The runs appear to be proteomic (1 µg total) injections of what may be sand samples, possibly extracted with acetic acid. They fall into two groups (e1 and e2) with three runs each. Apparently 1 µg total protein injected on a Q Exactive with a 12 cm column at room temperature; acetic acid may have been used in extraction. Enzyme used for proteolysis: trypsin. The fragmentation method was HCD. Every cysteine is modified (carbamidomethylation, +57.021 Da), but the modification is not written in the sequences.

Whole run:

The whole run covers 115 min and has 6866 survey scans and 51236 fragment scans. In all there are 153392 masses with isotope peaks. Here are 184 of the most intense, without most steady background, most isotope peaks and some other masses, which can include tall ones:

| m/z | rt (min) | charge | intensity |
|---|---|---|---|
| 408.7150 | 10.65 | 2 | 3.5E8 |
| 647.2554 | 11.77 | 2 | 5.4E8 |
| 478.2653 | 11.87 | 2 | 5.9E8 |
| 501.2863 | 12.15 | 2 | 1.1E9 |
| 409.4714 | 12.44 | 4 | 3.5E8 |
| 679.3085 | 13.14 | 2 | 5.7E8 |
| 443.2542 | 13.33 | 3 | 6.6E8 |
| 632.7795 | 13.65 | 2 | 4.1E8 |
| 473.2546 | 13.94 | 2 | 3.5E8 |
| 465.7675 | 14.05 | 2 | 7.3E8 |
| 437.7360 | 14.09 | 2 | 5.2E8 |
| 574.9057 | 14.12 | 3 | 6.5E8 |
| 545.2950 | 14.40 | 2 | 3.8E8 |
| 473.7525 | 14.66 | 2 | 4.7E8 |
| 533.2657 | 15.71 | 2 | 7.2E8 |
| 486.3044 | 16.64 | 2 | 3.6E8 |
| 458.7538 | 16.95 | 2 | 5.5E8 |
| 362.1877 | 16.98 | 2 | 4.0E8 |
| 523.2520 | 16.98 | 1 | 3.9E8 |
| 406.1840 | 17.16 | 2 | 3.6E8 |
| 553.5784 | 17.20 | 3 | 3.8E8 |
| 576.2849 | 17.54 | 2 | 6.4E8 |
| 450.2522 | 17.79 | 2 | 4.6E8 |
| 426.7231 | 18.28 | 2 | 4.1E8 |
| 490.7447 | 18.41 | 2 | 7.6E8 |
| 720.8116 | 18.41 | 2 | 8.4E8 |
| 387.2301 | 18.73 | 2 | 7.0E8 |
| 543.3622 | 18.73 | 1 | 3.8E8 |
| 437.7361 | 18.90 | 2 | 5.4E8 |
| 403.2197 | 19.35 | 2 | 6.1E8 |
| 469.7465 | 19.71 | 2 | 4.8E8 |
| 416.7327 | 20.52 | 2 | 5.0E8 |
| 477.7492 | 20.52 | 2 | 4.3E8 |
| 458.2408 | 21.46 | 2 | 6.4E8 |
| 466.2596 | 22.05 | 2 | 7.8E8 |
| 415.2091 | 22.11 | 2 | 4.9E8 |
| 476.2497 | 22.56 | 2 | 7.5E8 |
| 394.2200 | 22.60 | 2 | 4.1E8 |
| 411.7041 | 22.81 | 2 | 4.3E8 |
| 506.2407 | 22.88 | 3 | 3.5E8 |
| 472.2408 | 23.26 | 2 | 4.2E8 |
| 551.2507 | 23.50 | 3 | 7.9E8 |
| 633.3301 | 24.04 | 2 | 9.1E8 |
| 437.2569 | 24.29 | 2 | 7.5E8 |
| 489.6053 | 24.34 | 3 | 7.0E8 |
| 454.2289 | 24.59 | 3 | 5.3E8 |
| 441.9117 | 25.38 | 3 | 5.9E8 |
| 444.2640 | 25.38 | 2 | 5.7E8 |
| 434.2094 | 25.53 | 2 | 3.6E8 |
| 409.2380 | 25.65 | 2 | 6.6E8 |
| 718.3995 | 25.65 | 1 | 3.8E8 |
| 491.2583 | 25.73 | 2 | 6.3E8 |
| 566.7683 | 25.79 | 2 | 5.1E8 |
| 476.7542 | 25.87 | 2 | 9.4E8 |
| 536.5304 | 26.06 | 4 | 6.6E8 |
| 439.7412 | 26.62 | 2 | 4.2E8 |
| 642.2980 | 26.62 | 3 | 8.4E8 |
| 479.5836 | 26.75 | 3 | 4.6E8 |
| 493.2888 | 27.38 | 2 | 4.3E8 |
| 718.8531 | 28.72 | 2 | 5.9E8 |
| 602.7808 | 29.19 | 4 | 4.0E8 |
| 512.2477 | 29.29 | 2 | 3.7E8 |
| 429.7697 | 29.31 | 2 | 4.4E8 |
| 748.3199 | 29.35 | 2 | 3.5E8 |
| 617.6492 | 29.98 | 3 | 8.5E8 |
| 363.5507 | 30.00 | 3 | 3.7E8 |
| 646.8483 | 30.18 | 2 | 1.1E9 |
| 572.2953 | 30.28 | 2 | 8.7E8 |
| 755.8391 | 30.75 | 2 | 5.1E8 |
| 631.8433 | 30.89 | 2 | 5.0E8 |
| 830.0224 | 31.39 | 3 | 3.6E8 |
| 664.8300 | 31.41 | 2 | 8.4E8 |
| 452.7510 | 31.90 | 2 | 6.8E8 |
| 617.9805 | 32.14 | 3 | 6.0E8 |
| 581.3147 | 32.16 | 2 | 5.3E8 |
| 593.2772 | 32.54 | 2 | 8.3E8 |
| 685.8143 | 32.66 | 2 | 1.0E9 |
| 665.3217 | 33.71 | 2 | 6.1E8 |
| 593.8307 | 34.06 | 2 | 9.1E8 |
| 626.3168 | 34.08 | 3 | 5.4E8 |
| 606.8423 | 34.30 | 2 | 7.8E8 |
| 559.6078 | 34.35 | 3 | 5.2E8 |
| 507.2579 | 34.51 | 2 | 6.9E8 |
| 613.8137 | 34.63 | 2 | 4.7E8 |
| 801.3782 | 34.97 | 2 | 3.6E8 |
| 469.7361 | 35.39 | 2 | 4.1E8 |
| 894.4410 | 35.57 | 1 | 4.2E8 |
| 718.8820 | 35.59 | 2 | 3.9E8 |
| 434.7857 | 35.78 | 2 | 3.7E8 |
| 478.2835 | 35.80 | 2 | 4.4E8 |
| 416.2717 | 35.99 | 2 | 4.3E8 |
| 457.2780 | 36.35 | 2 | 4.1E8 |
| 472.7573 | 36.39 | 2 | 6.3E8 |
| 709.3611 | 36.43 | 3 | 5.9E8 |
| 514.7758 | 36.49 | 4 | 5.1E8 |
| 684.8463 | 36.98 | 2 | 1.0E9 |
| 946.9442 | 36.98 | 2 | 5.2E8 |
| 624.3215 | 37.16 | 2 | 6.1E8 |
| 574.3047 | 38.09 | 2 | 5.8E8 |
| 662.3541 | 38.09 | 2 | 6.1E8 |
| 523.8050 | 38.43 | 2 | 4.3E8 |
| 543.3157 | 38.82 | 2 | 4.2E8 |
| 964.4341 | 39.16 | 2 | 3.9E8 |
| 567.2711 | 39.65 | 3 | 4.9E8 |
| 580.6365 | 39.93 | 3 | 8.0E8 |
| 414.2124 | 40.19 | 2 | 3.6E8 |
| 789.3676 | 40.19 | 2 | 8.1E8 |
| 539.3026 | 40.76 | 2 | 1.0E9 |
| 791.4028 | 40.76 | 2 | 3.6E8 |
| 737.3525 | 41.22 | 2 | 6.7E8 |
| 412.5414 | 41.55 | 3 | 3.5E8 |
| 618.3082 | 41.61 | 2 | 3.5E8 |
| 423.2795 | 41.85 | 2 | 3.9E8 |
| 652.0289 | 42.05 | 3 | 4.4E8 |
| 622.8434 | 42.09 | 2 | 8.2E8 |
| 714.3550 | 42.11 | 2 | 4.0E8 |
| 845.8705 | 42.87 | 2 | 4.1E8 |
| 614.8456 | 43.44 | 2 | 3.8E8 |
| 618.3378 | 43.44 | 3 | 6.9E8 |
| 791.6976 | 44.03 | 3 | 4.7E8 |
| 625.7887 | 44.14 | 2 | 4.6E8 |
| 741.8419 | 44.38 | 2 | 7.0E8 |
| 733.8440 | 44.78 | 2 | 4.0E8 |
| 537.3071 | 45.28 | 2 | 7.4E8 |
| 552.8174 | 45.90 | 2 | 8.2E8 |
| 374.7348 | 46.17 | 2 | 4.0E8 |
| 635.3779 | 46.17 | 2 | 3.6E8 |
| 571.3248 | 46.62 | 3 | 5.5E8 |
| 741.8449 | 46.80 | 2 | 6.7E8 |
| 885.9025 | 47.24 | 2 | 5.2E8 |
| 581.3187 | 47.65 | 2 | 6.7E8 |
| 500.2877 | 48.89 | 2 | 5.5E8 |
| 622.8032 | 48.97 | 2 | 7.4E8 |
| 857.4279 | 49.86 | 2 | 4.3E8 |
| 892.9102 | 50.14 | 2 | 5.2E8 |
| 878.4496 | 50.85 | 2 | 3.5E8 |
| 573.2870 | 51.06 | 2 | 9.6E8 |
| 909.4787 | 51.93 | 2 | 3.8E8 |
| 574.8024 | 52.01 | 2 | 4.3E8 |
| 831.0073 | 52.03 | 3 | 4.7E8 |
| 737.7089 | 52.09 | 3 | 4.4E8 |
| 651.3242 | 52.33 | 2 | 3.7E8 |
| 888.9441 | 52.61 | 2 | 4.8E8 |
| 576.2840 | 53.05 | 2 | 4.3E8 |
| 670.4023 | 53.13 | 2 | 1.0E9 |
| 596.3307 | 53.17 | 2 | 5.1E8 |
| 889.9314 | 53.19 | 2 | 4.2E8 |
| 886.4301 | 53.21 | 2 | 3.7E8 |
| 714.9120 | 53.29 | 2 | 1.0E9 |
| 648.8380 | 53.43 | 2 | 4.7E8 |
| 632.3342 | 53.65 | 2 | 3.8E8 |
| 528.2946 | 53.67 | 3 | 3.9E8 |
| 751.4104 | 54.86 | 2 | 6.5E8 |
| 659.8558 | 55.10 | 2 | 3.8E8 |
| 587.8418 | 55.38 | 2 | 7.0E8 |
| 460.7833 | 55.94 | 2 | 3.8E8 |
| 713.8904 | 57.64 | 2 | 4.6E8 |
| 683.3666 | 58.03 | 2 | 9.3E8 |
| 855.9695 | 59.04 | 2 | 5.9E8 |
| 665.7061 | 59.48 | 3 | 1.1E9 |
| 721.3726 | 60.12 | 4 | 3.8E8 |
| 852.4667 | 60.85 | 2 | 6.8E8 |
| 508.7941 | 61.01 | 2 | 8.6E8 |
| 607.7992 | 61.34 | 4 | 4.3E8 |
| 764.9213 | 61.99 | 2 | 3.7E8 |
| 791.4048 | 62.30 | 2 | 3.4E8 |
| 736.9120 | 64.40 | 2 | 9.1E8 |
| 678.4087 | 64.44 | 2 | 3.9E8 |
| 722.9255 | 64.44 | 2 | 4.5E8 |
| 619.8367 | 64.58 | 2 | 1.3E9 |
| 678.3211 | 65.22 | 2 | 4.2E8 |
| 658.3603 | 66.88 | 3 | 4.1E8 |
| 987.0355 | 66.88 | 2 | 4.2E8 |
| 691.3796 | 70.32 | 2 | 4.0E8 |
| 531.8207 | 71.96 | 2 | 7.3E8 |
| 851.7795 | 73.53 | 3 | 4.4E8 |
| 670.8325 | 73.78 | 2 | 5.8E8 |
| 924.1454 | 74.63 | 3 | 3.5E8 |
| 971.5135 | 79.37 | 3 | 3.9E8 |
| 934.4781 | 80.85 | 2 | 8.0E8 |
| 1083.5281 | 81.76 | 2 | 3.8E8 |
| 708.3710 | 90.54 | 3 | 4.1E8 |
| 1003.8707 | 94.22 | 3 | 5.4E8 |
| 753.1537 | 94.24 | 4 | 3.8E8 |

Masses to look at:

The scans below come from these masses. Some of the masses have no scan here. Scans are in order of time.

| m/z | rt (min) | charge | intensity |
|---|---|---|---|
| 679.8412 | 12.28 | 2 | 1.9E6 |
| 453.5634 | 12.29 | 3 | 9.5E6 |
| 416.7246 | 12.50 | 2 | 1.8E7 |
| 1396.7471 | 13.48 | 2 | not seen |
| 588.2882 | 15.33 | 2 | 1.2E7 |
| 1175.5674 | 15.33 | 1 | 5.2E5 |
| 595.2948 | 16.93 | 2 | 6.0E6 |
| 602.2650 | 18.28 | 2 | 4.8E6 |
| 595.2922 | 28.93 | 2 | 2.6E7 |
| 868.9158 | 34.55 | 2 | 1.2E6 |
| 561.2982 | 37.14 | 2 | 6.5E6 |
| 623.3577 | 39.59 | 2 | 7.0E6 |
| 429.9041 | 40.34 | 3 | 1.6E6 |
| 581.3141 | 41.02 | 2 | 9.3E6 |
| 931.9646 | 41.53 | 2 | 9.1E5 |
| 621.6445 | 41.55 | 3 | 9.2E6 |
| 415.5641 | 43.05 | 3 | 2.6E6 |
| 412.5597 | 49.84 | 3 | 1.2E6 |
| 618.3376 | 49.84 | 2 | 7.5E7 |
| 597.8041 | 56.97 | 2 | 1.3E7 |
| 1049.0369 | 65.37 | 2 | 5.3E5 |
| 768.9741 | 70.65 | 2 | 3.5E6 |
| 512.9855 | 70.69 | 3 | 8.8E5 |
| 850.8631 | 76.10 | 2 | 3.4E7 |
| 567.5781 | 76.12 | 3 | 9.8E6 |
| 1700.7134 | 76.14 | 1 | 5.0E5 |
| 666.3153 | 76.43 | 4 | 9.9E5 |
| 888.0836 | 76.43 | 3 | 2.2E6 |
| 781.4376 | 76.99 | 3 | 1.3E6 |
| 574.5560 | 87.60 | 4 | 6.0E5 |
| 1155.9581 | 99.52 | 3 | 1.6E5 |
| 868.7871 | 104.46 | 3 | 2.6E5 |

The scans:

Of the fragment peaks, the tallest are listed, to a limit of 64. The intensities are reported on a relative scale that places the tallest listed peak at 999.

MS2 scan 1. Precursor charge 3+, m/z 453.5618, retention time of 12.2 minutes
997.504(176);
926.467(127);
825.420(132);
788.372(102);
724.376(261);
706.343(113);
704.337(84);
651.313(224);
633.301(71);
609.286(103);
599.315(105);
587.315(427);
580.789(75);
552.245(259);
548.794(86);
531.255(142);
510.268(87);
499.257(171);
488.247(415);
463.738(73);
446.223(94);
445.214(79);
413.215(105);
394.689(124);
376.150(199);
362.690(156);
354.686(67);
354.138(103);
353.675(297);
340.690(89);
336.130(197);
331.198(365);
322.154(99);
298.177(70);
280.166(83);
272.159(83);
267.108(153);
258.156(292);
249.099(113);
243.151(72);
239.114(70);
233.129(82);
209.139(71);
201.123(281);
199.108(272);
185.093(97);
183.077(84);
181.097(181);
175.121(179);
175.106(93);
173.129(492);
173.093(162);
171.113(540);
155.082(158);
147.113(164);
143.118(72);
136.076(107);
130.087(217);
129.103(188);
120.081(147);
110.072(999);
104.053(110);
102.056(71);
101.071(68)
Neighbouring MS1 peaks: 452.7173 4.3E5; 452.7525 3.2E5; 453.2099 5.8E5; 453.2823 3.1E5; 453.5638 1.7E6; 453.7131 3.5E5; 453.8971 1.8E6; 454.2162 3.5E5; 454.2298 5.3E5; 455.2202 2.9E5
Best hit: PTVATTHVTEM[Oxidation]R (prob. 0.99)
Peak annotations: H immonium at 110.07, a2 at 171.11, y5-CH4SO at 587.32, y4-CH4SO at 488.25, y2-CH4SO at 258.16, b2 at 199.11, y6-CH4SO at 724.38, y4 at 552.25, y5 at 651.31, b2-H2O at 181.10, y1 at 175.12, y9-CH4SO at 997.50, y9-CH4SO++ at 499.26, y6-CH4SO++ at 362.69, y9++ at 531.26, y7-CH4SO at 825.42, y8-CH4SO at 926.47, y6++ at 394.69, M immonium at 104.05, y7-CH4SO++ at 413.22, y6 at 788.37, y2 at 322.15, b10-H2O++ at 510.27, y10-CH4SO++ at 548.79, b3-H2O at 280.17, internal TVA at 272.16, y7++ at 445.21, y10++ at 580.79, y5-H2O at 633.30, E immonium at 102.06, b3 at 298.18, b7++ at 354.69

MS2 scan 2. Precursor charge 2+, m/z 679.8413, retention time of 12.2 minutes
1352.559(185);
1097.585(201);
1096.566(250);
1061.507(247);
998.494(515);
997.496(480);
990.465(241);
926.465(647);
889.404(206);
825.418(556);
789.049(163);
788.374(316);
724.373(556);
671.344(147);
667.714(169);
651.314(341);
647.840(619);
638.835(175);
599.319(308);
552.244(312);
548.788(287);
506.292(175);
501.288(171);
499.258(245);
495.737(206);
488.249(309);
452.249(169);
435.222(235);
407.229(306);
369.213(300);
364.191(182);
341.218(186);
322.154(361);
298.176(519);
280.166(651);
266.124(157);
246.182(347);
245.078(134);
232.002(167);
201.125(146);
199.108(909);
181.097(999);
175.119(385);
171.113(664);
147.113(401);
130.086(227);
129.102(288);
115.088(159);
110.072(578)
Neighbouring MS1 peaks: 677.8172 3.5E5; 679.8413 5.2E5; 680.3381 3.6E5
Same neutral mass as scan 1, at another charge and at about the same time. Shared peaks include that scan's b2, b3, y1, y2, y4, y5 and y6.
Best hit: PTVATTHVTEM[Oxidation]R (prob. 0.99)
Peak annotations: b2-H2O at 181.10, b2 at 199.11, a2 at 171.11, b3-H2O at 280.17, y8-CH4SO at 926.47, parent-CH4SO++ at 647.84, H immonium at 110.07, y6-CH4SO at 724.37, y7-CH4SO at 825.42, b3 at 298.18, y1 at 175.12, y2 at 322.15, y5 at 651.31, y6 at 788.37, y4 at 552.24, y4-CH4SO at 488.25, b4 at 369.21, y9 at 1061.51, y8 at 990.47, y8++ at 495.74, a4 at 341.22, b5-H2O at 452.25, internal TV at 201.13

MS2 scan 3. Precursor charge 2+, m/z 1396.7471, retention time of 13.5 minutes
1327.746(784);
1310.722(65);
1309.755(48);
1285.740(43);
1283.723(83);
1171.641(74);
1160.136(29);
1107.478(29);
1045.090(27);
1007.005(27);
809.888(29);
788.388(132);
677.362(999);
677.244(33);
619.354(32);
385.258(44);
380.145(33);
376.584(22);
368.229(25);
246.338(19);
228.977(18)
Best hit: no reliable match

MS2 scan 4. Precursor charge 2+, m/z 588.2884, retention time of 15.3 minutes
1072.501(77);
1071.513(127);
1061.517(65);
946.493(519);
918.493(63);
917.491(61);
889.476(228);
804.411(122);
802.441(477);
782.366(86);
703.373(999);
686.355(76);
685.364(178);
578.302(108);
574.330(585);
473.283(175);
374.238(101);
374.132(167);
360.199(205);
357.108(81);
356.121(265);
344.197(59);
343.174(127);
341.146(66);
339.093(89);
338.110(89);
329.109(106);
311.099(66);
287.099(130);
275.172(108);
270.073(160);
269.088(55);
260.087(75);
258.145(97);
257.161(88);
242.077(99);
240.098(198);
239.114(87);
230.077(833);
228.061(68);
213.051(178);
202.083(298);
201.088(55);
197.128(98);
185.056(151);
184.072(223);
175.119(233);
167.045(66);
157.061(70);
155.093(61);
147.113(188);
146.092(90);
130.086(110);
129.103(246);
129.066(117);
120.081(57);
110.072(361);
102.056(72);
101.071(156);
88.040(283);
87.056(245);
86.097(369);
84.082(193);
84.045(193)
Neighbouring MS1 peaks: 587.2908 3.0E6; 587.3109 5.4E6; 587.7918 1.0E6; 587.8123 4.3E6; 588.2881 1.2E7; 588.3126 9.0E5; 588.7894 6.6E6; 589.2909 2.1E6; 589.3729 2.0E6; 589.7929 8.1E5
Best hit: NDGSVETINAR (prob. 0.99)
Peak annotations: y6 at 703.37, b2 at 230.08, y5 at 574.33, y9 at 946.49, y7 at 802.44, L/I immonium at 86.10, a2 at 202.08, D immonium at 88.04, b4-H2O at 356.12, a1 at 87.06, y1 at 175.12, y8 at 889.48, y3 at 360.20, E-H2O immonium at 84.05, y6-H2O at 685.36, b2-NH3 at 213.05, y4 at 473.28, b4 at 374.13, b3-NH3 at 270.07, b3 at 287.10, y3-NH3 at 343.17, internal DGS-H2O at 242.08, b4-NH3 at 357.11, y6-NH3 at 686.36, internal DGS at 260.09, E immonium at 102.06, y10 at 1061.52, b3-H2O at 269.09

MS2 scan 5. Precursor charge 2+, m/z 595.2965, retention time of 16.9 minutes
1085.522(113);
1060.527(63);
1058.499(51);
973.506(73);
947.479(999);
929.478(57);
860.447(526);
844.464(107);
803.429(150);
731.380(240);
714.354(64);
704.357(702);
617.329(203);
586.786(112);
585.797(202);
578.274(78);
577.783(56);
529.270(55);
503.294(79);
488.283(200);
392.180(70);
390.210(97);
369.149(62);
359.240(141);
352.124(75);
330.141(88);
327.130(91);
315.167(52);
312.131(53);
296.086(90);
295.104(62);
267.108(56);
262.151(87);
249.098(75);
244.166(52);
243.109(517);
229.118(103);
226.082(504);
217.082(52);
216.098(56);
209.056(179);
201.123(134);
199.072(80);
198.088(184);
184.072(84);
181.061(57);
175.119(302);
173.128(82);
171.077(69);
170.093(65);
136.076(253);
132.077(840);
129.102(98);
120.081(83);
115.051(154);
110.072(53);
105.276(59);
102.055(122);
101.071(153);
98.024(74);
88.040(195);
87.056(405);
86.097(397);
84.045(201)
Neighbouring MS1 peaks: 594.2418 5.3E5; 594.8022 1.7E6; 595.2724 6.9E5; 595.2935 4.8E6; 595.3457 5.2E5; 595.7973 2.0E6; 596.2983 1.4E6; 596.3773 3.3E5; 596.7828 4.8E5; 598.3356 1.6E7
Best hit: NQSGVSEEALR (prob. 0.99)
Peak annotations: y9 at 947.48, y6 at 704.36, y8 at 860.45, b2 at 243.11, b2-NH3 at 226.08, a1 at 87.06, L/I immonium at 86.10, y1 at 175.12, y5 at 617.33, E-H2O immonium at 84.05, y4 at 488.28, internal QS-H2O at 198.09, Q immonium at 101.07, y7 at 803.43, y3 at 359.24, E immonium at 102.06, parent-NH3++ at 586.79, b3 at 330.14, internal SE-H2O at 199.07, b4-H2O at 369.15, y9-H2O at 929.48, internal QS at 216.10, y10-H2O++ at 529.27, b3-H2O at 312.13, internal SE at 217.08

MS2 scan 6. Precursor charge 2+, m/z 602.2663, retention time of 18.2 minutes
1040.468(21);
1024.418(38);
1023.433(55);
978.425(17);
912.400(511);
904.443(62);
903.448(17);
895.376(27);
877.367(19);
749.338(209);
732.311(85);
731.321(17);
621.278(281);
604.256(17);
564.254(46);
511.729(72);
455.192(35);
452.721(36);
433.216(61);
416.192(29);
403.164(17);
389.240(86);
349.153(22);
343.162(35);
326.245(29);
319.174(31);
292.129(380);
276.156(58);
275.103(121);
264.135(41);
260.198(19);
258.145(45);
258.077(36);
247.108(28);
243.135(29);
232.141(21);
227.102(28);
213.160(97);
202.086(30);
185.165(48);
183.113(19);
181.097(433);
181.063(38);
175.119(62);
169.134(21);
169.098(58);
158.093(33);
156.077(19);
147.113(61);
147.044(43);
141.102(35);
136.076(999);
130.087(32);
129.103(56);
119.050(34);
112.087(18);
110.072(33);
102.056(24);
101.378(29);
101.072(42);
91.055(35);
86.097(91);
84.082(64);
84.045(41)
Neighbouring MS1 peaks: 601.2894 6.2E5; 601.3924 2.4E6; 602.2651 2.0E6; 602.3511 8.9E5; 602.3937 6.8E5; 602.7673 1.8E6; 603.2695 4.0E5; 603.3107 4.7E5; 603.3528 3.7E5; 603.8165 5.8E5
Best hit: YQYQGMNSGR (prob. 0.99)
Peak annotations: Y immonium at 136.08, y8 at 912.40, b2 at 292.13, y6 at 621.28, y7 at 749.34, b2-NH3 at 275.10, y7-NH3 at 732.31, y9-H2O++ at 511.73, y1 at 175.12, y4 at 433.22, y9-NH3 at 1023.43, y5 at 564.25, Q immonium at 101.07, a2 at 264.14, Q-NH3 immonium at 84.05, b3 at 455.19, y1-NH3 at 158.09, y3 at 319.17, y4-NH3 at 416.19, y8-NH3 at 895.38, internal YQG at 349.15, y9 at 1040.47, y2 at 232.14, R-NH3 immonium at 112.09, y6-NH3 at 604.26, y7-H2O at 731.32

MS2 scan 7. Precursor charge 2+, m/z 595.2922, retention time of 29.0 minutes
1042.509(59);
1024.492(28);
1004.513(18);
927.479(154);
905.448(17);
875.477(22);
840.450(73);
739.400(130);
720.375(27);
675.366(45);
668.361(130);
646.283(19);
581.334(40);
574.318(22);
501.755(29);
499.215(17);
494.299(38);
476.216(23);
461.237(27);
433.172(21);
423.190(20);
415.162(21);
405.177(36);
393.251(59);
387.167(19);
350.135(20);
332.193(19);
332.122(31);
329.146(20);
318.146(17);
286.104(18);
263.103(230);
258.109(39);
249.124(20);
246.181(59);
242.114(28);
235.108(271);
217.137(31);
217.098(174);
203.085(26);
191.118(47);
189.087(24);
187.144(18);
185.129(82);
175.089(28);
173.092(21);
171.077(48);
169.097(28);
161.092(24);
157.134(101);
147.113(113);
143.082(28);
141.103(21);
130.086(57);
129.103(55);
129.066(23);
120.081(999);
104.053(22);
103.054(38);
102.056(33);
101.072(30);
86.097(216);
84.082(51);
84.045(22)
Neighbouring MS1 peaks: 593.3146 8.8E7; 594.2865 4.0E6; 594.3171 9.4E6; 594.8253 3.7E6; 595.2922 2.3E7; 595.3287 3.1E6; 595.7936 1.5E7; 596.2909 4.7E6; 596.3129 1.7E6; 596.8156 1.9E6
Best hit: FDSTASSTFVK (prob. 0.99)
Peak annotations: F immonium at 120.08, a2 at 235.11, b2 at 263.10, y9 at 927.48, y6 at 668.36, y7 at 739.40, y1 at 147.11, y8 at 840.45, y2 at 246.18, y10 at 1042.51, y3 at 393.25, y1-NH3 at 130.09, y1-H2O at 129.10, K-NH3 immonium at 84.08, internal ST-H2O at 171.08, y5 at 581.33, y4 at 494.30, b3-H2O at 332.12, y10-H2O at 1024.49, internal ST at 189.09, internal ST-CO at 161.09, b4-H2O at 433.17, internal TA at 173.09, internal TF at 249.12, b3 at 350.14, internal SSTF at 423.19
Likely co-fragmented peptide: LAESITIEQGK/2 at m/z 594.83, with b2 at 185.13, y3 at 332.19, y4 at 461.24, y5 at 574.32, y6 at 675.37

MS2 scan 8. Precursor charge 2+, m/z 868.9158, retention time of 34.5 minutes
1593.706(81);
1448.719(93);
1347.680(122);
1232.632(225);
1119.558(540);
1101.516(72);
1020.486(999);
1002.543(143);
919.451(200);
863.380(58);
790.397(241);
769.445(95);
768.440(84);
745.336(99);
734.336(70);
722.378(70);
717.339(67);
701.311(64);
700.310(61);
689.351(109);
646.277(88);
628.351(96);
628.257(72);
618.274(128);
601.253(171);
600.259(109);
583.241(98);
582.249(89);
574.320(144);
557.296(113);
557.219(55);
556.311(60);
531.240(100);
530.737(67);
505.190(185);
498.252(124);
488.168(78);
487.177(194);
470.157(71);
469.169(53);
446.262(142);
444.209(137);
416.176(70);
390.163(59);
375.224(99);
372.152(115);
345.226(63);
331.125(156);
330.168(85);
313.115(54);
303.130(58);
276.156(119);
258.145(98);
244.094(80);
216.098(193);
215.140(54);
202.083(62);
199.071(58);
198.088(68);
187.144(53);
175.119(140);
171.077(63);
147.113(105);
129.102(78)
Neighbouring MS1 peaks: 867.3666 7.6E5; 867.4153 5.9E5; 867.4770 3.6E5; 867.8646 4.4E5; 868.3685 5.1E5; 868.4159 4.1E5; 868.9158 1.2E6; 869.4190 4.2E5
Best hit: SSNTDLVTETDQAVEK (prob. 0.99)
Peak annotations: y9 at 1020.49, y10 at 1119.56, y7 at 790.40, y11 at 1232.63, b5-H2O at 487.18, internal NT at 216.10, b5 at 505.19, b6-NH3 at 601.25, internal NTD at 331.13, y5 at 574.32, y4 at 446.26, internal NTDL at 444.21, b6 at 618.27, y12 at 1347.68, y2 at 276.16, b4-H2O at 372.15, y5-NH3 at 557.30, y6 at 689.35, b6-H2O at 600.26, y1 at 147.11, y3 at 375.22, y2-H2O at 258.15, y13 at 1448.72, internal TDL at 330.17, internal DQ at 244.09, b5-NH3 at 488.17, y1-H2O at 129.10, internal TDQA at 416.18, internal NT-H2O at 198.09, b7 at 717.34, internal SN at 202.08, b7-NH3 at 700.31, y5-H2O at 556.31, b4 at 390.16, internal SNT at 303.13, internal NTD-H2O at 313.12

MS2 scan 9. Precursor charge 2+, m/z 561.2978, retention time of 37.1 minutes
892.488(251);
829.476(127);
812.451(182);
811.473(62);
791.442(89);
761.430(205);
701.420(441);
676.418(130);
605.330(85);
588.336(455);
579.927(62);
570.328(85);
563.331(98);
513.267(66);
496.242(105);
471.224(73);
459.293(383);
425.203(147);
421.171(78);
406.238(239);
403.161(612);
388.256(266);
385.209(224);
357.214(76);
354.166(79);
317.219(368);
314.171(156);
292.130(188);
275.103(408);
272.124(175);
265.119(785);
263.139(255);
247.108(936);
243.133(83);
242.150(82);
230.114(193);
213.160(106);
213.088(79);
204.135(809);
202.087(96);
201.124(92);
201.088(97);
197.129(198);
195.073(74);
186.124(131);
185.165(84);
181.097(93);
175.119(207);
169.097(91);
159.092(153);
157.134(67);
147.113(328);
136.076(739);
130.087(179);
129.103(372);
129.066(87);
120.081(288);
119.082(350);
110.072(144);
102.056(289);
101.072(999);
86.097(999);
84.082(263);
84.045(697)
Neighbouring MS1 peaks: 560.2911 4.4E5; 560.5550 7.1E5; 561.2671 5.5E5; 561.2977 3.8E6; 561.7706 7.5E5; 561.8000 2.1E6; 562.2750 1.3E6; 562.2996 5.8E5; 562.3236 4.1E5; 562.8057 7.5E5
Best hit: EYQLEAAIGK (prob. 0.99)
Peak annotations: L/I immonium at 86.10, Q immonium at 101.07, y2 at 204.14, a2 at 265.12, Y immonium at 136.08, E-H2O immonium at 84.05, b3-H2O at 403.16, y6 at 588.34, y7 at 701.42, b2-H2O at 275.10, y5 at 459.29, y1-H2O at 129.10, y3 at 317.22, y1 at 147.11, a1 at 102.06, y4 at 388.26, K-NH3 immonium at 84.08, y8-H2O++ at 406.24, internal LEAA at 385.21, internal YQ at 292.13, y8-NH3 at 812.45, y1-NH3 at 130.09, internal EAA at 272.12, internal LEA at 314.17, y2-H2O at 186.12, y8 at 829.48, internal EA at 201.09, y6-H2O at 570.33, internal LE at 243.13, internal QL at 242.15, b3 at 421.17, y8-H2O at 811.47

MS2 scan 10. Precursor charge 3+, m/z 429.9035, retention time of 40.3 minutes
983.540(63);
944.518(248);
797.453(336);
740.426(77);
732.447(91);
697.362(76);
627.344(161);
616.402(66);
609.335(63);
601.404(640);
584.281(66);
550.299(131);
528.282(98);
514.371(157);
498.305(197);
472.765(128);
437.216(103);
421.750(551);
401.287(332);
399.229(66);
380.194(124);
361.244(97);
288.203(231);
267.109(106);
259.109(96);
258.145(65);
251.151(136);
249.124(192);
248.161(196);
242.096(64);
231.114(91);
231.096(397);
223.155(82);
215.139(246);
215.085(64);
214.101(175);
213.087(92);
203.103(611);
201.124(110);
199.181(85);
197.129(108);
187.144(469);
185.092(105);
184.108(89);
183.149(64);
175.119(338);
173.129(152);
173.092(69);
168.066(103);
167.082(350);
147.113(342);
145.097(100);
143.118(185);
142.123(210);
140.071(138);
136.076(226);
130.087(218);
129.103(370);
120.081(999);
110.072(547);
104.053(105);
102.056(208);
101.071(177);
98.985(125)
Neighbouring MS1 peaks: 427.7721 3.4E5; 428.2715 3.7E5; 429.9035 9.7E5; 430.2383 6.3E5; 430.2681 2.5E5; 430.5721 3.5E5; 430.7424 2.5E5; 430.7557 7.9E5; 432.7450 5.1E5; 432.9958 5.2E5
Best hit: ITEFGLEHLTK (prob. 0.99)
Peak annotations: F immonium at 120.08, H immonium at 110.07, a2 at 187.14, y1-H2O at 129.10, y1 at 147.11, y7 at 797.45, y8 at 944.52, b2 at 215.14, y1-NH3 at 130.09, E immonium at 102.06, y4 at 498.31, y2 at 248.16, y5 at 627.34, y8++ at 472.77, internal LEH at 380.19, b2-H2O at 197.13, internal GLEH at 437.22, y9-H2O++ at 528.28, y3 at 361.24, y6 at 740.43, y7++ at 399.23, y5-H2O at 609.34
Likely co-fragmented peptide: QMSLLLR/2 at m/z 430.76, with y1 at 175.12, y2 at 288.20, y3 at 401.29, y4 at 514.37, y5 at 601.40, y6 at 732.45

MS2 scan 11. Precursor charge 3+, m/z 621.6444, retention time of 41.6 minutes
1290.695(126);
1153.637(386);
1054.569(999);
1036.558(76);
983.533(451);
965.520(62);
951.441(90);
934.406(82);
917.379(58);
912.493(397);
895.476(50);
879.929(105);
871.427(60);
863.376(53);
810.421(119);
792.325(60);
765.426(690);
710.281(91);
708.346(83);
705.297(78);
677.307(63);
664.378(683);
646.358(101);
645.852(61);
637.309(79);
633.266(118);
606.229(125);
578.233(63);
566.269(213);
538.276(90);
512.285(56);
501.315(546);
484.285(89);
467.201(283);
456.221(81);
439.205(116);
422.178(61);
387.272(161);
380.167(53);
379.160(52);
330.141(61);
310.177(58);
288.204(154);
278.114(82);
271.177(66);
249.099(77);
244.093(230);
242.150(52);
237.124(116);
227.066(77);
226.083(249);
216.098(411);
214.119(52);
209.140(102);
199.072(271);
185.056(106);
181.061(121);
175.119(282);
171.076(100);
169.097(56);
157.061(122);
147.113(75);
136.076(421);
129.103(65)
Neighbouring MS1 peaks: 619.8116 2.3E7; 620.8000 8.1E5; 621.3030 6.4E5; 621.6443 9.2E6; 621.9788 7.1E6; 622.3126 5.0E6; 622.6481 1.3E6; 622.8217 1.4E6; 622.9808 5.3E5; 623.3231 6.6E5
Best hit: NESNQHVAAFTYNVLR (prob. 0.99)
Peak annotations: y9 at 1054.57, y6 at 765.43, y5 at 664.38, y4 at 501.32, y8 at 983.53, Y immonium at 136.08, a2 at 216.10, y7 at 912.49, y10 at 1153.64, internal SNQH at 467.20, y1 at 175.12, b2-H2O at 226.08, b2 at 244.09, y3 at 387.27, y2 at 288.20, y11 at 1290.70, y14++ at 810.42, b6 at 710.28, y4-NH3 at 484.29, b9-NH3 at 934.41, internal YN at 278.11, b2-NH3 at 227.07, y9-H2O at 1036.56, y2-NH3 at 271.18, y8-H2O at 965.52, y11++ at 645.85, internal SNQ at 330.14, b7-NH3 at 792.33, internal NQH at 380.17, internal NV at 214.12, internal TYN at 379.16, internal VAA at 242.15, y7-NH3 at 895.48

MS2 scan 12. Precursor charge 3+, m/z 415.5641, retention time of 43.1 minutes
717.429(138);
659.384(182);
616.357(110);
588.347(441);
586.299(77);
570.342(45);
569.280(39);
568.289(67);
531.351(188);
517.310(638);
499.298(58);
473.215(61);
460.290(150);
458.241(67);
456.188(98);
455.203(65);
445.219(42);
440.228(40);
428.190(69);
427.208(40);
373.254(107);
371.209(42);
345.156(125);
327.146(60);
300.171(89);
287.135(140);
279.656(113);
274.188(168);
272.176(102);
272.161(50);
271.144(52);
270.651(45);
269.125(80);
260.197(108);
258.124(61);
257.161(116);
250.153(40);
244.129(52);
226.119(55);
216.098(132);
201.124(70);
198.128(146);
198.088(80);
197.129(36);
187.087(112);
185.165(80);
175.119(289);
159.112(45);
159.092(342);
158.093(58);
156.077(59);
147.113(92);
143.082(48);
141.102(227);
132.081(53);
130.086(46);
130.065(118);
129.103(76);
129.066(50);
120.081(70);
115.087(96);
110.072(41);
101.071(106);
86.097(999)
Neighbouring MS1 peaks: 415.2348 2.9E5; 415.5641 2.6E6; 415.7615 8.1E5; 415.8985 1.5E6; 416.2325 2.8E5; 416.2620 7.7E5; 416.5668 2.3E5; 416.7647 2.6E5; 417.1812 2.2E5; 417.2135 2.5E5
Best hit: QSAWLAAGSVVR (prob. 0.99)
Peak annotations: L/I immonium at 86.10, y5 at 517.31, y6 at 588.35, W immonium at 159.09, y1 at 175.12, y7 at 659.38, y2 at 274.19, y4 at 460.29, b3 at 287.14, b2 at 216.10, internal SAW at 345.16, y2-NH3 at 257.16, y3 at 373.25, a1 at 101.07, internal WL-CO at 272.18, b4-NH3 at 456.19, internal AA-CO at 115.09, internal WL at 300.17, b3-H2O at 269.13, b2-H2O at 198.09, b5 at 586.30, b5-H2O at 568.29, internal SAWL at 458.24, b4-H2O at 455.20, b4 at 473.22, internal AW at 258.12, internal SAW-H2O at 327.15, y5-H2O at 499.30, y1-NH3 at 158.09, internal GSV-H2O at 226.12, internal GSV at 244.13, internal AG at 129.07, internal AA at 143.08, y6-H2O at 570.34, internal AWL at 371.21, a4 at 445.22, y5-H2O++ at 250.15

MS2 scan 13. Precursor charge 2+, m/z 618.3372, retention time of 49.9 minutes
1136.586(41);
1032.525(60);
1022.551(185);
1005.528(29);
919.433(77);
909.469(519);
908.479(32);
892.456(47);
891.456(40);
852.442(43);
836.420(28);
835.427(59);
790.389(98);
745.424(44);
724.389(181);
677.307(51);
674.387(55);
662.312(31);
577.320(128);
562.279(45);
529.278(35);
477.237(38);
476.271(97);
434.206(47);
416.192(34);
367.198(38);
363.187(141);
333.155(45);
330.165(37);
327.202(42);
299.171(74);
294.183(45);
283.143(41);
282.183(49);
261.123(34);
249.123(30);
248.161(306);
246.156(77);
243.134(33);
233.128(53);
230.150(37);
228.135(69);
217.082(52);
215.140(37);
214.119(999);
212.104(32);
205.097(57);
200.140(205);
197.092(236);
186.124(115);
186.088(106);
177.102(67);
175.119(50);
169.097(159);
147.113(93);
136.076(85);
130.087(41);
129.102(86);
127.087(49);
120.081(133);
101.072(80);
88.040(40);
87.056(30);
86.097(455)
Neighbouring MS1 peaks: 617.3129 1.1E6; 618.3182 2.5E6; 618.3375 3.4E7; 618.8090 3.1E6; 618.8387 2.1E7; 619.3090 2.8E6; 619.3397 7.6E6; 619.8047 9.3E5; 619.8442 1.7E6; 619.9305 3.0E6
Best hit: VNIGQFTLDTK (prob. 0.99)
Peak annotations: b2 at 214.12, y8 at 909.47, L/I immonium at 86.10, y2 at 248.16, b2-NH3 at 197.09, internal NI-CO at 200.14, y9 at 1022.55, y6 at 724.39, y3 at 363.19, F immonium at 120.08, y5 at 577.32, a2 at 186.12, internal GQ at 186.09, y4 at 476.27, y1 at 147.11, y1-H2O at 129.10, Q immonium at 101.07, internal IGQ at 299.17, internal NI at 228.14, y7-NH3 at 835.43, internal DT at 217.08, internal GQFT at 434.21, internal GQF at 333.16, y7 at 852.44, b3 at 327.20, y1-NH3 at 130.09, y10 at 1136.59, D immonium at 88.04, y8-H2O at 891.46, b4-NH3 at 367.20, internal FTLD at 477.24, y2-H2O at 230.15, internal TL at 215.14, internal TLD at 330.17, N immonium at 87.06, internal FT at 249.12, y9-NH3 at 1005.53

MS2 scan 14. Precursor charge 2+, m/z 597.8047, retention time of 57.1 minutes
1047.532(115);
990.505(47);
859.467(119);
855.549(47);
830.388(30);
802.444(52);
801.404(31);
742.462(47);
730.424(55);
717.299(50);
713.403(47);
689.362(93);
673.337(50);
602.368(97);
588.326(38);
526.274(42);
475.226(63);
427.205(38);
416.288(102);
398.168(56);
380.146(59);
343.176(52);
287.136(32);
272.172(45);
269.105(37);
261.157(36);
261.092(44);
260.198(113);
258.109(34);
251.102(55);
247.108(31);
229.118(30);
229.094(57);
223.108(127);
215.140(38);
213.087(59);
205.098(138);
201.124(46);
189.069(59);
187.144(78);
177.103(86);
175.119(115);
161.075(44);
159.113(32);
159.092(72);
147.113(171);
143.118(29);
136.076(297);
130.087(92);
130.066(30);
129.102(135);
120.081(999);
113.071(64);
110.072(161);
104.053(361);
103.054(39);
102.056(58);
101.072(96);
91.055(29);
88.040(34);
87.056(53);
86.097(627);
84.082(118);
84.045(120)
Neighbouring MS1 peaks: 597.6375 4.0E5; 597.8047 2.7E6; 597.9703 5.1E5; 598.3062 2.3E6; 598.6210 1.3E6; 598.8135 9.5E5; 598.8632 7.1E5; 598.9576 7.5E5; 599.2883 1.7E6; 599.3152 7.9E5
Best hit: FGMEQWGVLK (prob. 0.99)
Peak annotations: F immonium at 120.08, L/I immonium at 86.10, M immonium at 104.05, y1 at 147.11, b2 at 205.10, y1-H2O at 129.10, E-H2O immonium at 84.05, y7 at 859.47, K-NH3 immonium at 84.08, y9 at 1047.53, y2 at 260.20, y4 at 416.29, y5 at 602.37, Q immonium at 101.07, y1-NH3 at 130.09, a2 at 177.10, W immonium at 159.09, internal GM at 189.07, E immonium at 102.06, y6 at 730.42, internal WGV at 343.18, y6-NH3 at 713.40, y8 at 990.51, internal ME at 261.09, internal GM-CO at 161.08, internal EQ at 258.11

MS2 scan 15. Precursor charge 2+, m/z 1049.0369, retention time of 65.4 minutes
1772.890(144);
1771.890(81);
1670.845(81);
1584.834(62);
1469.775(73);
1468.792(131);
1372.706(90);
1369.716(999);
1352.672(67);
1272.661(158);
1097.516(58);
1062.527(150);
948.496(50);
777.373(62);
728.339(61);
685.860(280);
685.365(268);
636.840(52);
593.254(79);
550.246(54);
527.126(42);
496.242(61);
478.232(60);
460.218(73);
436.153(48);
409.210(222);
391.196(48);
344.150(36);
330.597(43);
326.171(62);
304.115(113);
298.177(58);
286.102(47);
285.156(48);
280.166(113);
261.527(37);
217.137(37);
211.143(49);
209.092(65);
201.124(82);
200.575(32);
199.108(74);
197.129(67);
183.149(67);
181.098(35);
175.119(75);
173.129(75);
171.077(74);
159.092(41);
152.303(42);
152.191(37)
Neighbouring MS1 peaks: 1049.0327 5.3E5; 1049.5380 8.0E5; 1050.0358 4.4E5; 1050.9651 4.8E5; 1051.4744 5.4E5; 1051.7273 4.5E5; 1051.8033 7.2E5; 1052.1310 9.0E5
Best hit: EPVTSDVPPIGYEIYYVR (prob. 0.90)
Peak annotations: y11 at 1369.72, y11++ iso1 at 685.86, y11++ at 685.37, b4-H2O at 409.21, y10 at 1272.66, y8 at 1062.53, y15 iso1 at 1772.89, y12 at 1468.79, internal TSD at 304.12, internal VT at 201.12, y14 at 1670.85, y15 at 1771.89, y1 at 175.12, internal VT-CO at 173.13, a2 at 199.11, internal PV at 197.13, internal PI-CO at 183.15, b2-H2O at 209.09, b3 at 326.17, b7 at 728.34, b5-H2O at 496.24, a3 at 298.18, y10++ at 636.84, internal PI at 211.14, internal TSD-H2O at 286.10

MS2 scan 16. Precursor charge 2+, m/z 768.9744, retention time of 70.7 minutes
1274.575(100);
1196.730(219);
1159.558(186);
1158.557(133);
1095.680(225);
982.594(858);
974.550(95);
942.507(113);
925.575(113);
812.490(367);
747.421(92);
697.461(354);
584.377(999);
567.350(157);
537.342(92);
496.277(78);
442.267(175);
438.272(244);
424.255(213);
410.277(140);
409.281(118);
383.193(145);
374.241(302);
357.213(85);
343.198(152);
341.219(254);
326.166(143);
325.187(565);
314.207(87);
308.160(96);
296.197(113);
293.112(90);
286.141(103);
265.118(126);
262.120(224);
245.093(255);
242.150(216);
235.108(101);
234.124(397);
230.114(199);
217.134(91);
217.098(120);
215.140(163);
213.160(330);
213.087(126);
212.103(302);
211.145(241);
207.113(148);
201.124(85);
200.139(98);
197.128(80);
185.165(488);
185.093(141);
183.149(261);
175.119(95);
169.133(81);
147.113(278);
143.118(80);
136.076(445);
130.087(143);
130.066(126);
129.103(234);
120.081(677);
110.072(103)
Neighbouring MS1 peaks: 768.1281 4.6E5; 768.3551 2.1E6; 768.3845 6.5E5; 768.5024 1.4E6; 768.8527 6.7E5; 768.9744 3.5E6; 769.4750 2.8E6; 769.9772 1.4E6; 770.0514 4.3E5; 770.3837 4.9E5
Best hit: VLQTLGIDLPINIK (prob. 0.99)
Peak annotations: y5 at 584.38, y9 at 982.59, internal PIN at 325.19, a2 at 185.17, y7 at 812.49, y6 at 697.46, b2 at 213.16, internal QT-H2O at 212.10, y3 at 374.24, y1 at 147.11, internal LP-CO at 183.15, b3 at 341.22, internal LPIN at 438.27, internal LP at 211.15, y1-H2O at 129.10, y10 at 1095.68, y11 at 1196.73, internal LQ at 242.15, b4-H2O at 424.26, internal QT at 230.11, b4 at 442.27, internal TL at 215.14, y5-NH3 at 567.35, internal LQT at 343.20, y1-NH3 at 130.09, y8 at 925.58, internal GID at 286.14, b5-H2O at 537.34, y3-NH3 at 357.21, internal TL-H2O at 197.13

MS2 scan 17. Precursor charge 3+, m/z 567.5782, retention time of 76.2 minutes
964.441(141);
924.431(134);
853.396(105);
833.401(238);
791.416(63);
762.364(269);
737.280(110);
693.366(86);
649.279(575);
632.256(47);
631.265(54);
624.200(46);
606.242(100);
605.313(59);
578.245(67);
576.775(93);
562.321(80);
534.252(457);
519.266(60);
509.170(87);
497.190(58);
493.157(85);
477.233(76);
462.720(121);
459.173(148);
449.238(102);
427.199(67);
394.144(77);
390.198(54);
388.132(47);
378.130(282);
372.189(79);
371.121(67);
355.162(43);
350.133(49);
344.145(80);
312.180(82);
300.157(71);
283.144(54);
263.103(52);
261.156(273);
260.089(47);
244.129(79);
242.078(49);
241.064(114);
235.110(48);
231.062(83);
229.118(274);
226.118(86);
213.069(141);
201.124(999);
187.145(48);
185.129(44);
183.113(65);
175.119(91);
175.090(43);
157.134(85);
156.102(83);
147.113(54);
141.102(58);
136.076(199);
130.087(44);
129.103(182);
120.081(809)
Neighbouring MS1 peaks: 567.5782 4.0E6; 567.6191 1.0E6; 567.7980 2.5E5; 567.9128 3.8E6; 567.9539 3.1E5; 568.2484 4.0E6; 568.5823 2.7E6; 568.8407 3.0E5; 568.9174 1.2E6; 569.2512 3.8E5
Best hit: DIDDFMMALDGSENK (prob. 0.99)
Peak annotations: a2 at 201.12, F immonium at 120.08, y6 at 649.28, y5 at 534.25, internal DDF at 378.13, b2 at 229.12, y2 at 261.16, y7 at 762.36, y8 at 833.40, y1-H2O at 129.10, b4 at 459.17, y9 at 964.44, b6 at 737.28, b5 at 606.24, internal DDFM at 509.17, internal AL-CO at 157.13, internal DD at 231.06, b3 at 344.15, y3-H2O at 372.19, y2-NH3 at 244.13, internal DFM at 394.14, y4 at 477.23, internal ALD at 300.16, a5 at 578.25, y6-H2O at 631.27, y1 at 147.11, y3 at 390.20, internal DF at 263.10, internal DGS-H2O at 242.08, internal DGS at 260.09, y6-NH3 at 632.26, y1-NH3 at 130.09, internal AL at 185.13

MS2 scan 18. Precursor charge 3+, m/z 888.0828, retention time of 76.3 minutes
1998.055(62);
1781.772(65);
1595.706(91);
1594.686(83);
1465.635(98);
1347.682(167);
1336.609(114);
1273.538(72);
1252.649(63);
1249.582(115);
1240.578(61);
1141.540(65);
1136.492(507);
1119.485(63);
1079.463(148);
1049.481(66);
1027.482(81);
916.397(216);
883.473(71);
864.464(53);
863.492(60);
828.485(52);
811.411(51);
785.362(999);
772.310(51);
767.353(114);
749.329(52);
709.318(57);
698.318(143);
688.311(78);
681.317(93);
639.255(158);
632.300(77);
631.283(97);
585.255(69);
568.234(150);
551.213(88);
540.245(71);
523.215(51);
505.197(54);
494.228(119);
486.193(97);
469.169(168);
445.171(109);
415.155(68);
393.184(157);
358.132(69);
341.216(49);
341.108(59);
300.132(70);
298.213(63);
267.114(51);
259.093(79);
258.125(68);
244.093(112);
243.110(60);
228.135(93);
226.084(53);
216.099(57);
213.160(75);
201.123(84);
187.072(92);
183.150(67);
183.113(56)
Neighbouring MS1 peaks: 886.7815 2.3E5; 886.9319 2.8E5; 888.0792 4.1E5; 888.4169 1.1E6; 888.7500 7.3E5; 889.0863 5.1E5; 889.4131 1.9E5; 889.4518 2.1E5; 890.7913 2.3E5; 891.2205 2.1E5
Best hit: ADGNQVILAWEESIGYMPGHTMDK (prob. 0.99)
Peak annotations: y7 at 785.36, y10 at 1136.49, y8 at 916.40, b5-NH3 at 469.17, internal PGHTMD at 639.26, y3 at 393.18, b6-NH3 at 568.23, y9 at 1079.46, y4 at 494.23, y11 at 1249.58, y7-H2O at 767.35, y12 at 1336.61, b3 at 244.09, internal WEE at 445.17, y13 at 1465.64, y5 at 631.28, b5 at 486.19, internal QV at 228.14, b7-NH3 at 681.32, b2 at 187.07, internal SI at 201.12, y14 at 1594.69, internal EE at 259.09, y6 at 688.31, internal VI at 213.16, y9++ at 540.25, internal GNQ at 300.13, b6 at 585.26, b4 at 358.13, internal AW at 258.13, internal DGNQ at 415.16, internal ILA at 298.21, internal NQ at 243.11, b4-NH3 at 341.11, a3 at 216.10, internal SI-H2O at 183.11, b9-H2O at 864.46, b3-H2O at 226.08, internal QVI at 341.22

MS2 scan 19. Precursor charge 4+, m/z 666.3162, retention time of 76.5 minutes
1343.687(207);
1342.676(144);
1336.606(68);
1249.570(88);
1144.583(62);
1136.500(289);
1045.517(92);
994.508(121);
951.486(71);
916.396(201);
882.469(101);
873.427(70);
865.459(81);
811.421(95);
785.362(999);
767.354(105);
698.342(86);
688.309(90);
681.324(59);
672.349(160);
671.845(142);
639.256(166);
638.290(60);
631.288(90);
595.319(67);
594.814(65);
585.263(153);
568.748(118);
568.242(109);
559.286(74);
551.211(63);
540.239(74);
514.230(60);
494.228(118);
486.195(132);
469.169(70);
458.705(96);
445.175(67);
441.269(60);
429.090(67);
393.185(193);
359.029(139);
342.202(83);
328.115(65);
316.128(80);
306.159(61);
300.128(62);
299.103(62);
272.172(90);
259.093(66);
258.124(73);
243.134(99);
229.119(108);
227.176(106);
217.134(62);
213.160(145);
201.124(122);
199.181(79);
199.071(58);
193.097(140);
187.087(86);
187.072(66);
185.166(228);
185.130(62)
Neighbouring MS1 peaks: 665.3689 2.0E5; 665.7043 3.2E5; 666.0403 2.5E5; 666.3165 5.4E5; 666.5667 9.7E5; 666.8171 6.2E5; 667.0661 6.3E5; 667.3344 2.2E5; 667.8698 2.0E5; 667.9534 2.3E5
Same neutral mass as scan 18, in a different charge state and at about the same time. Recurring here: that scan's y4, y5, y6, y7, y8, y9++, y11 and y12.
Best hit: ADGNQVILAWEESIGYMPGHTMDK (prob. 0.99)
Peak annotations: y7 at 785.36, internal VI-CO at 185.17, y8 at 916.40, y3 at 393.19, internal PGHTMD at 639.26, b6 at 585.26, internal VI at 213.16, b5 at 486.20, internal SI at 201.12, y10++ at 568.75, y4 at 494.23, b6-NH3 at 568.24, internal IL at 227.18, y7-H2O at 767.35, b9 at 882.47, y8++ at 458.71, y5 at 631.29, y6 at 688.31, y11 at 1249.57, b7 at 698.34, internal WE at 316.13, internal IL-CO at 199.18, y9++ at 540.24, internal AW at 258.12, b5-NH3 at 469.17, y12 at 1336.61, internal WEE at 445.18, internal EE at 259.09, b2 at 187.07, internal GNQ at 300.13, internal LA at 185.13, b7-NH3 at 681.32

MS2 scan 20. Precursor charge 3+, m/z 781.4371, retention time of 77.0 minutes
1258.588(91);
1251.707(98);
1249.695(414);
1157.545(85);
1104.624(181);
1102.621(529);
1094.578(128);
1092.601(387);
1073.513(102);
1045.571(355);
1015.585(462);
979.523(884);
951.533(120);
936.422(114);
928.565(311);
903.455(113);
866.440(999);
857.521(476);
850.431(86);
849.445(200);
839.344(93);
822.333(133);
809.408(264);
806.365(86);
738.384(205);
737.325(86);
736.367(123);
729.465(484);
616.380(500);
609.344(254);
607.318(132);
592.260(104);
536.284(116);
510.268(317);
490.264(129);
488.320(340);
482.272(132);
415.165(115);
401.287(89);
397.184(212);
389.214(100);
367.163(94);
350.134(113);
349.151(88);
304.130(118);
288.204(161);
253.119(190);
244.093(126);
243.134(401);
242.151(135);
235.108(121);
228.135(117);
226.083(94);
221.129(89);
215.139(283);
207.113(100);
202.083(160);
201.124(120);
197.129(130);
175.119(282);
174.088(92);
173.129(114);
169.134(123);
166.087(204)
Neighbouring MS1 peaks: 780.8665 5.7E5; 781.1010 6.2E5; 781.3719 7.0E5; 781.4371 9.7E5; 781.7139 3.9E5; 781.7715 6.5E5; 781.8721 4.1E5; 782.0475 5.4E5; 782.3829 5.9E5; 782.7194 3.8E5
Best hit: ASTHIVEAGIIFSSAQLQSILR with an M+1 precursor (prob. 0.99)
Peak annotations: b9 at 866.44, b10 at 979.52, y10 at 1102.62, y5 at 616.38, y6 at 729.47, y7 at 857.52, y9 at 1015.59, y11 at 1249.70, b11 at 1092.60, y4 at 488.32, b5 at 510.27, y8 at 928.57, y1 at 175.12, b8 at 809.41, b6 at 609.34, b4 at 397.18, b7 at 738.38, y2 at 288.20, internal QL at 242.15, a5 at 482.27, b10++ at 490.26, internal FS at 235.11, internal SI at 201.12, a10 at 951.53, internal SI-CO at 173.13, internal FS-CO at 207.11, y3 at 401.29

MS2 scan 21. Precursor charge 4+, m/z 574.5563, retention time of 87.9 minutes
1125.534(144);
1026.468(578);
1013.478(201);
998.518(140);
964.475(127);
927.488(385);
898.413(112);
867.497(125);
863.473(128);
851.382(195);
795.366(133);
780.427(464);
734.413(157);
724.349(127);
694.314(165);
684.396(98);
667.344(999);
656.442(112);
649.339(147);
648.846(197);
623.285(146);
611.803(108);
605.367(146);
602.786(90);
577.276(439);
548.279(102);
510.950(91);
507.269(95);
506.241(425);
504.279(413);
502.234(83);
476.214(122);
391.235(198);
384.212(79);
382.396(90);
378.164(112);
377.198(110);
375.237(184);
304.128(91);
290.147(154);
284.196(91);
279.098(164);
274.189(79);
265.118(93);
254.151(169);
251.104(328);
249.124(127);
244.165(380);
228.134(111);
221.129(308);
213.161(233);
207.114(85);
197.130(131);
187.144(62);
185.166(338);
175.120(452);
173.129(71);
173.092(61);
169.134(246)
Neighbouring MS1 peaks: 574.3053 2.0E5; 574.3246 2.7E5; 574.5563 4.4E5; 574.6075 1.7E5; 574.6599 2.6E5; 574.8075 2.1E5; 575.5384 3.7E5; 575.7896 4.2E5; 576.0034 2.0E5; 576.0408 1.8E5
Best hit: unassigned
Several fragments fit a peptide of similar m/z: VLAQGIHFSASNAAFLYETVR/4 at m/z 574.31, with y1 at 175.12, b2 at 213.16, y2 at 274.19, b3 at 284.20, y3 at 375.24, y4 at 504.28, y5 at 667.34, y6 at 780.43, y7 at 927.49

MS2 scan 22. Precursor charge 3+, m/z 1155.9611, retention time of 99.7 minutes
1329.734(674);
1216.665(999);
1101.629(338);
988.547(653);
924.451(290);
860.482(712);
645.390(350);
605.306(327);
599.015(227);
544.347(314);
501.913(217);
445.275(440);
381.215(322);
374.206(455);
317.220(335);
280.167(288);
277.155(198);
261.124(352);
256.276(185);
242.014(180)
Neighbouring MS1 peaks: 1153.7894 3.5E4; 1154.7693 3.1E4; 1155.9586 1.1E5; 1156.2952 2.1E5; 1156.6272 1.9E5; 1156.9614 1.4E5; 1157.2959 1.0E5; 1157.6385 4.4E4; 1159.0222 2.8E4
Best hit: IFPSITPEELSATTPYLYLLDIQSQTVQGLK (prob. 0.90)
Peak annotations: y11 at 1216.67, y8 at 860.48, y12 at 1329.73, y9 at 988.55, internal PYL at 374.21, y4 at 445.28, internal PY at 261.12, y6 at 645.39, y10 at 1101.63, y3 at 317.22, y5 at 544.35, internal YL at 277.16

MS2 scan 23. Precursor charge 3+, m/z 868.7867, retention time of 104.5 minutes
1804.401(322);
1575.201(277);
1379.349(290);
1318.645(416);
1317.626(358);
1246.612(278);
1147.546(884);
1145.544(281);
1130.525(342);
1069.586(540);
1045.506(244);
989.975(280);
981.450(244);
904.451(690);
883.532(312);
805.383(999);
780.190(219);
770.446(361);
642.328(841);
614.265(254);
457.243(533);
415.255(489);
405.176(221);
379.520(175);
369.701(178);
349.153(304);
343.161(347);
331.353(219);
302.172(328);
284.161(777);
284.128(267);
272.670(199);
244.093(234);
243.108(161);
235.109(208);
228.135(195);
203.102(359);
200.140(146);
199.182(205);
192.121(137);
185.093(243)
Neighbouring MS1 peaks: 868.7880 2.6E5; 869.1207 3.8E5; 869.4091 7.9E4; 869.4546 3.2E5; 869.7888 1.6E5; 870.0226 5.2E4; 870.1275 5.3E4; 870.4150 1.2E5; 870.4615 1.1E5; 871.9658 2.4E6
Best hit: TTVLLQNIADFAAVNEVYGQYFK (prob. 0.99)
Peak annotations: y6 at 805.38, y9 at 1147.55, y5 at 642.33, b3-H2O at 284.16, y7 at 904.45, b10 at 1069.59, y3 at 457.24, b4 at 415.26, b7 at 770.45, b2 at 203.10, y11 at 1317.63, internal VNE at 343.16, y9-NH3 at 1130.53, b3 at 302.17, b8 at 883.53, internal YGQ at 349.15, y10 at 1246.61, b2-H2O at 185.09, internal NE at 244.09, internal ADFA at 405.18, internal NI at 228.14, internal QN at 243.11, internal NI-CO at 200.14

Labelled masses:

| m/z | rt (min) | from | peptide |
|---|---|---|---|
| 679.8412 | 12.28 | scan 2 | PTVATTHVTEM[Oxidation]R |
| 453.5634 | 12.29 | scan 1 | PTVATTHVTEM[Oxidation]R |
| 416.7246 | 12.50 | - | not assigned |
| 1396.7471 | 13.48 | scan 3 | not assigned |
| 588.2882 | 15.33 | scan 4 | NDGSVETINAR |
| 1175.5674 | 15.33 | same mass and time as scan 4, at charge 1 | NDGSVETINAR |
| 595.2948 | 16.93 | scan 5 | NQSGVSEEALR |
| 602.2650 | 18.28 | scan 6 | YQYQGMNSGR |
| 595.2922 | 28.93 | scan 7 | FDSTASSTFVK |
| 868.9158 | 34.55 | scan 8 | SSNTDLVTETDQAVEK |
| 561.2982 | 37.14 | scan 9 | EYQLEAAIGK |
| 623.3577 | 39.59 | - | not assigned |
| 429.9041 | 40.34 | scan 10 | ITEFGLEHLTK |
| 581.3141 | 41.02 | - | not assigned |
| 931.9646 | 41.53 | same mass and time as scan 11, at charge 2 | NESNQHVAAFTYNVLR |
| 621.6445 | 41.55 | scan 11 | NESNQHVAAFTYNVLR |
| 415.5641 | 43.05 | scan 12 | QSAWLAAGSVVR |
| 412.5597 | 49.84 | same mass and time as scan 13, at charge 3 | VNIGQFTLDTK |
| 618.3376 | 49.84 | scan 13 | VNIGQFTLDTK |
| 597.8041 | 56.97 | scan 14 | FGMEQWGVLK |
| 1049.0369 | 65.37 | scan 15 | EPVTSDVPPIGYEIYYVR |
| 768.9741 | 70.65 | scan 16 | VLQTLGIDLPINIK |
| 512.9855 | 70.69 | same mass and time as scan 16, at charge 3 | VLQTLGIDLPINIK |
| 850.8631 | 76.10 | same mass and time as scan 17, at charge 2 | DIDDFMMALDGSENK |
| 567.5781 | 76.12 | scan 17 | DIDDFMMALDGSENK |
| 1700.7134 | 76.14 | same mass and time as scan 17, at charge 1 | DIDDFMMALDGSENK |
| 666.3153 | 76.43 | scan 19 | ADGNQVILAWEESIGYMPGHTMDK |
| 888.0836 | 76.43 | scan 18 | ADGNQVILAWEESIGYMPGHTMDK |
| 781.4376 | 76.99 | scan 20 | ASTHIVEAGIIFSSAQLQSILR with an M+1 precursor |
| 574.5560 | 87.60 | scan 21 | not assigned |
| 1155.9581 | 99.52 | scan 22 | IFPSITPEELSATTPYLYLLDIQSQTVQGLK |
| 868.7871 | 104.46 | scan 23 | TTVLLQNIADFAAVNEVYGQYFK |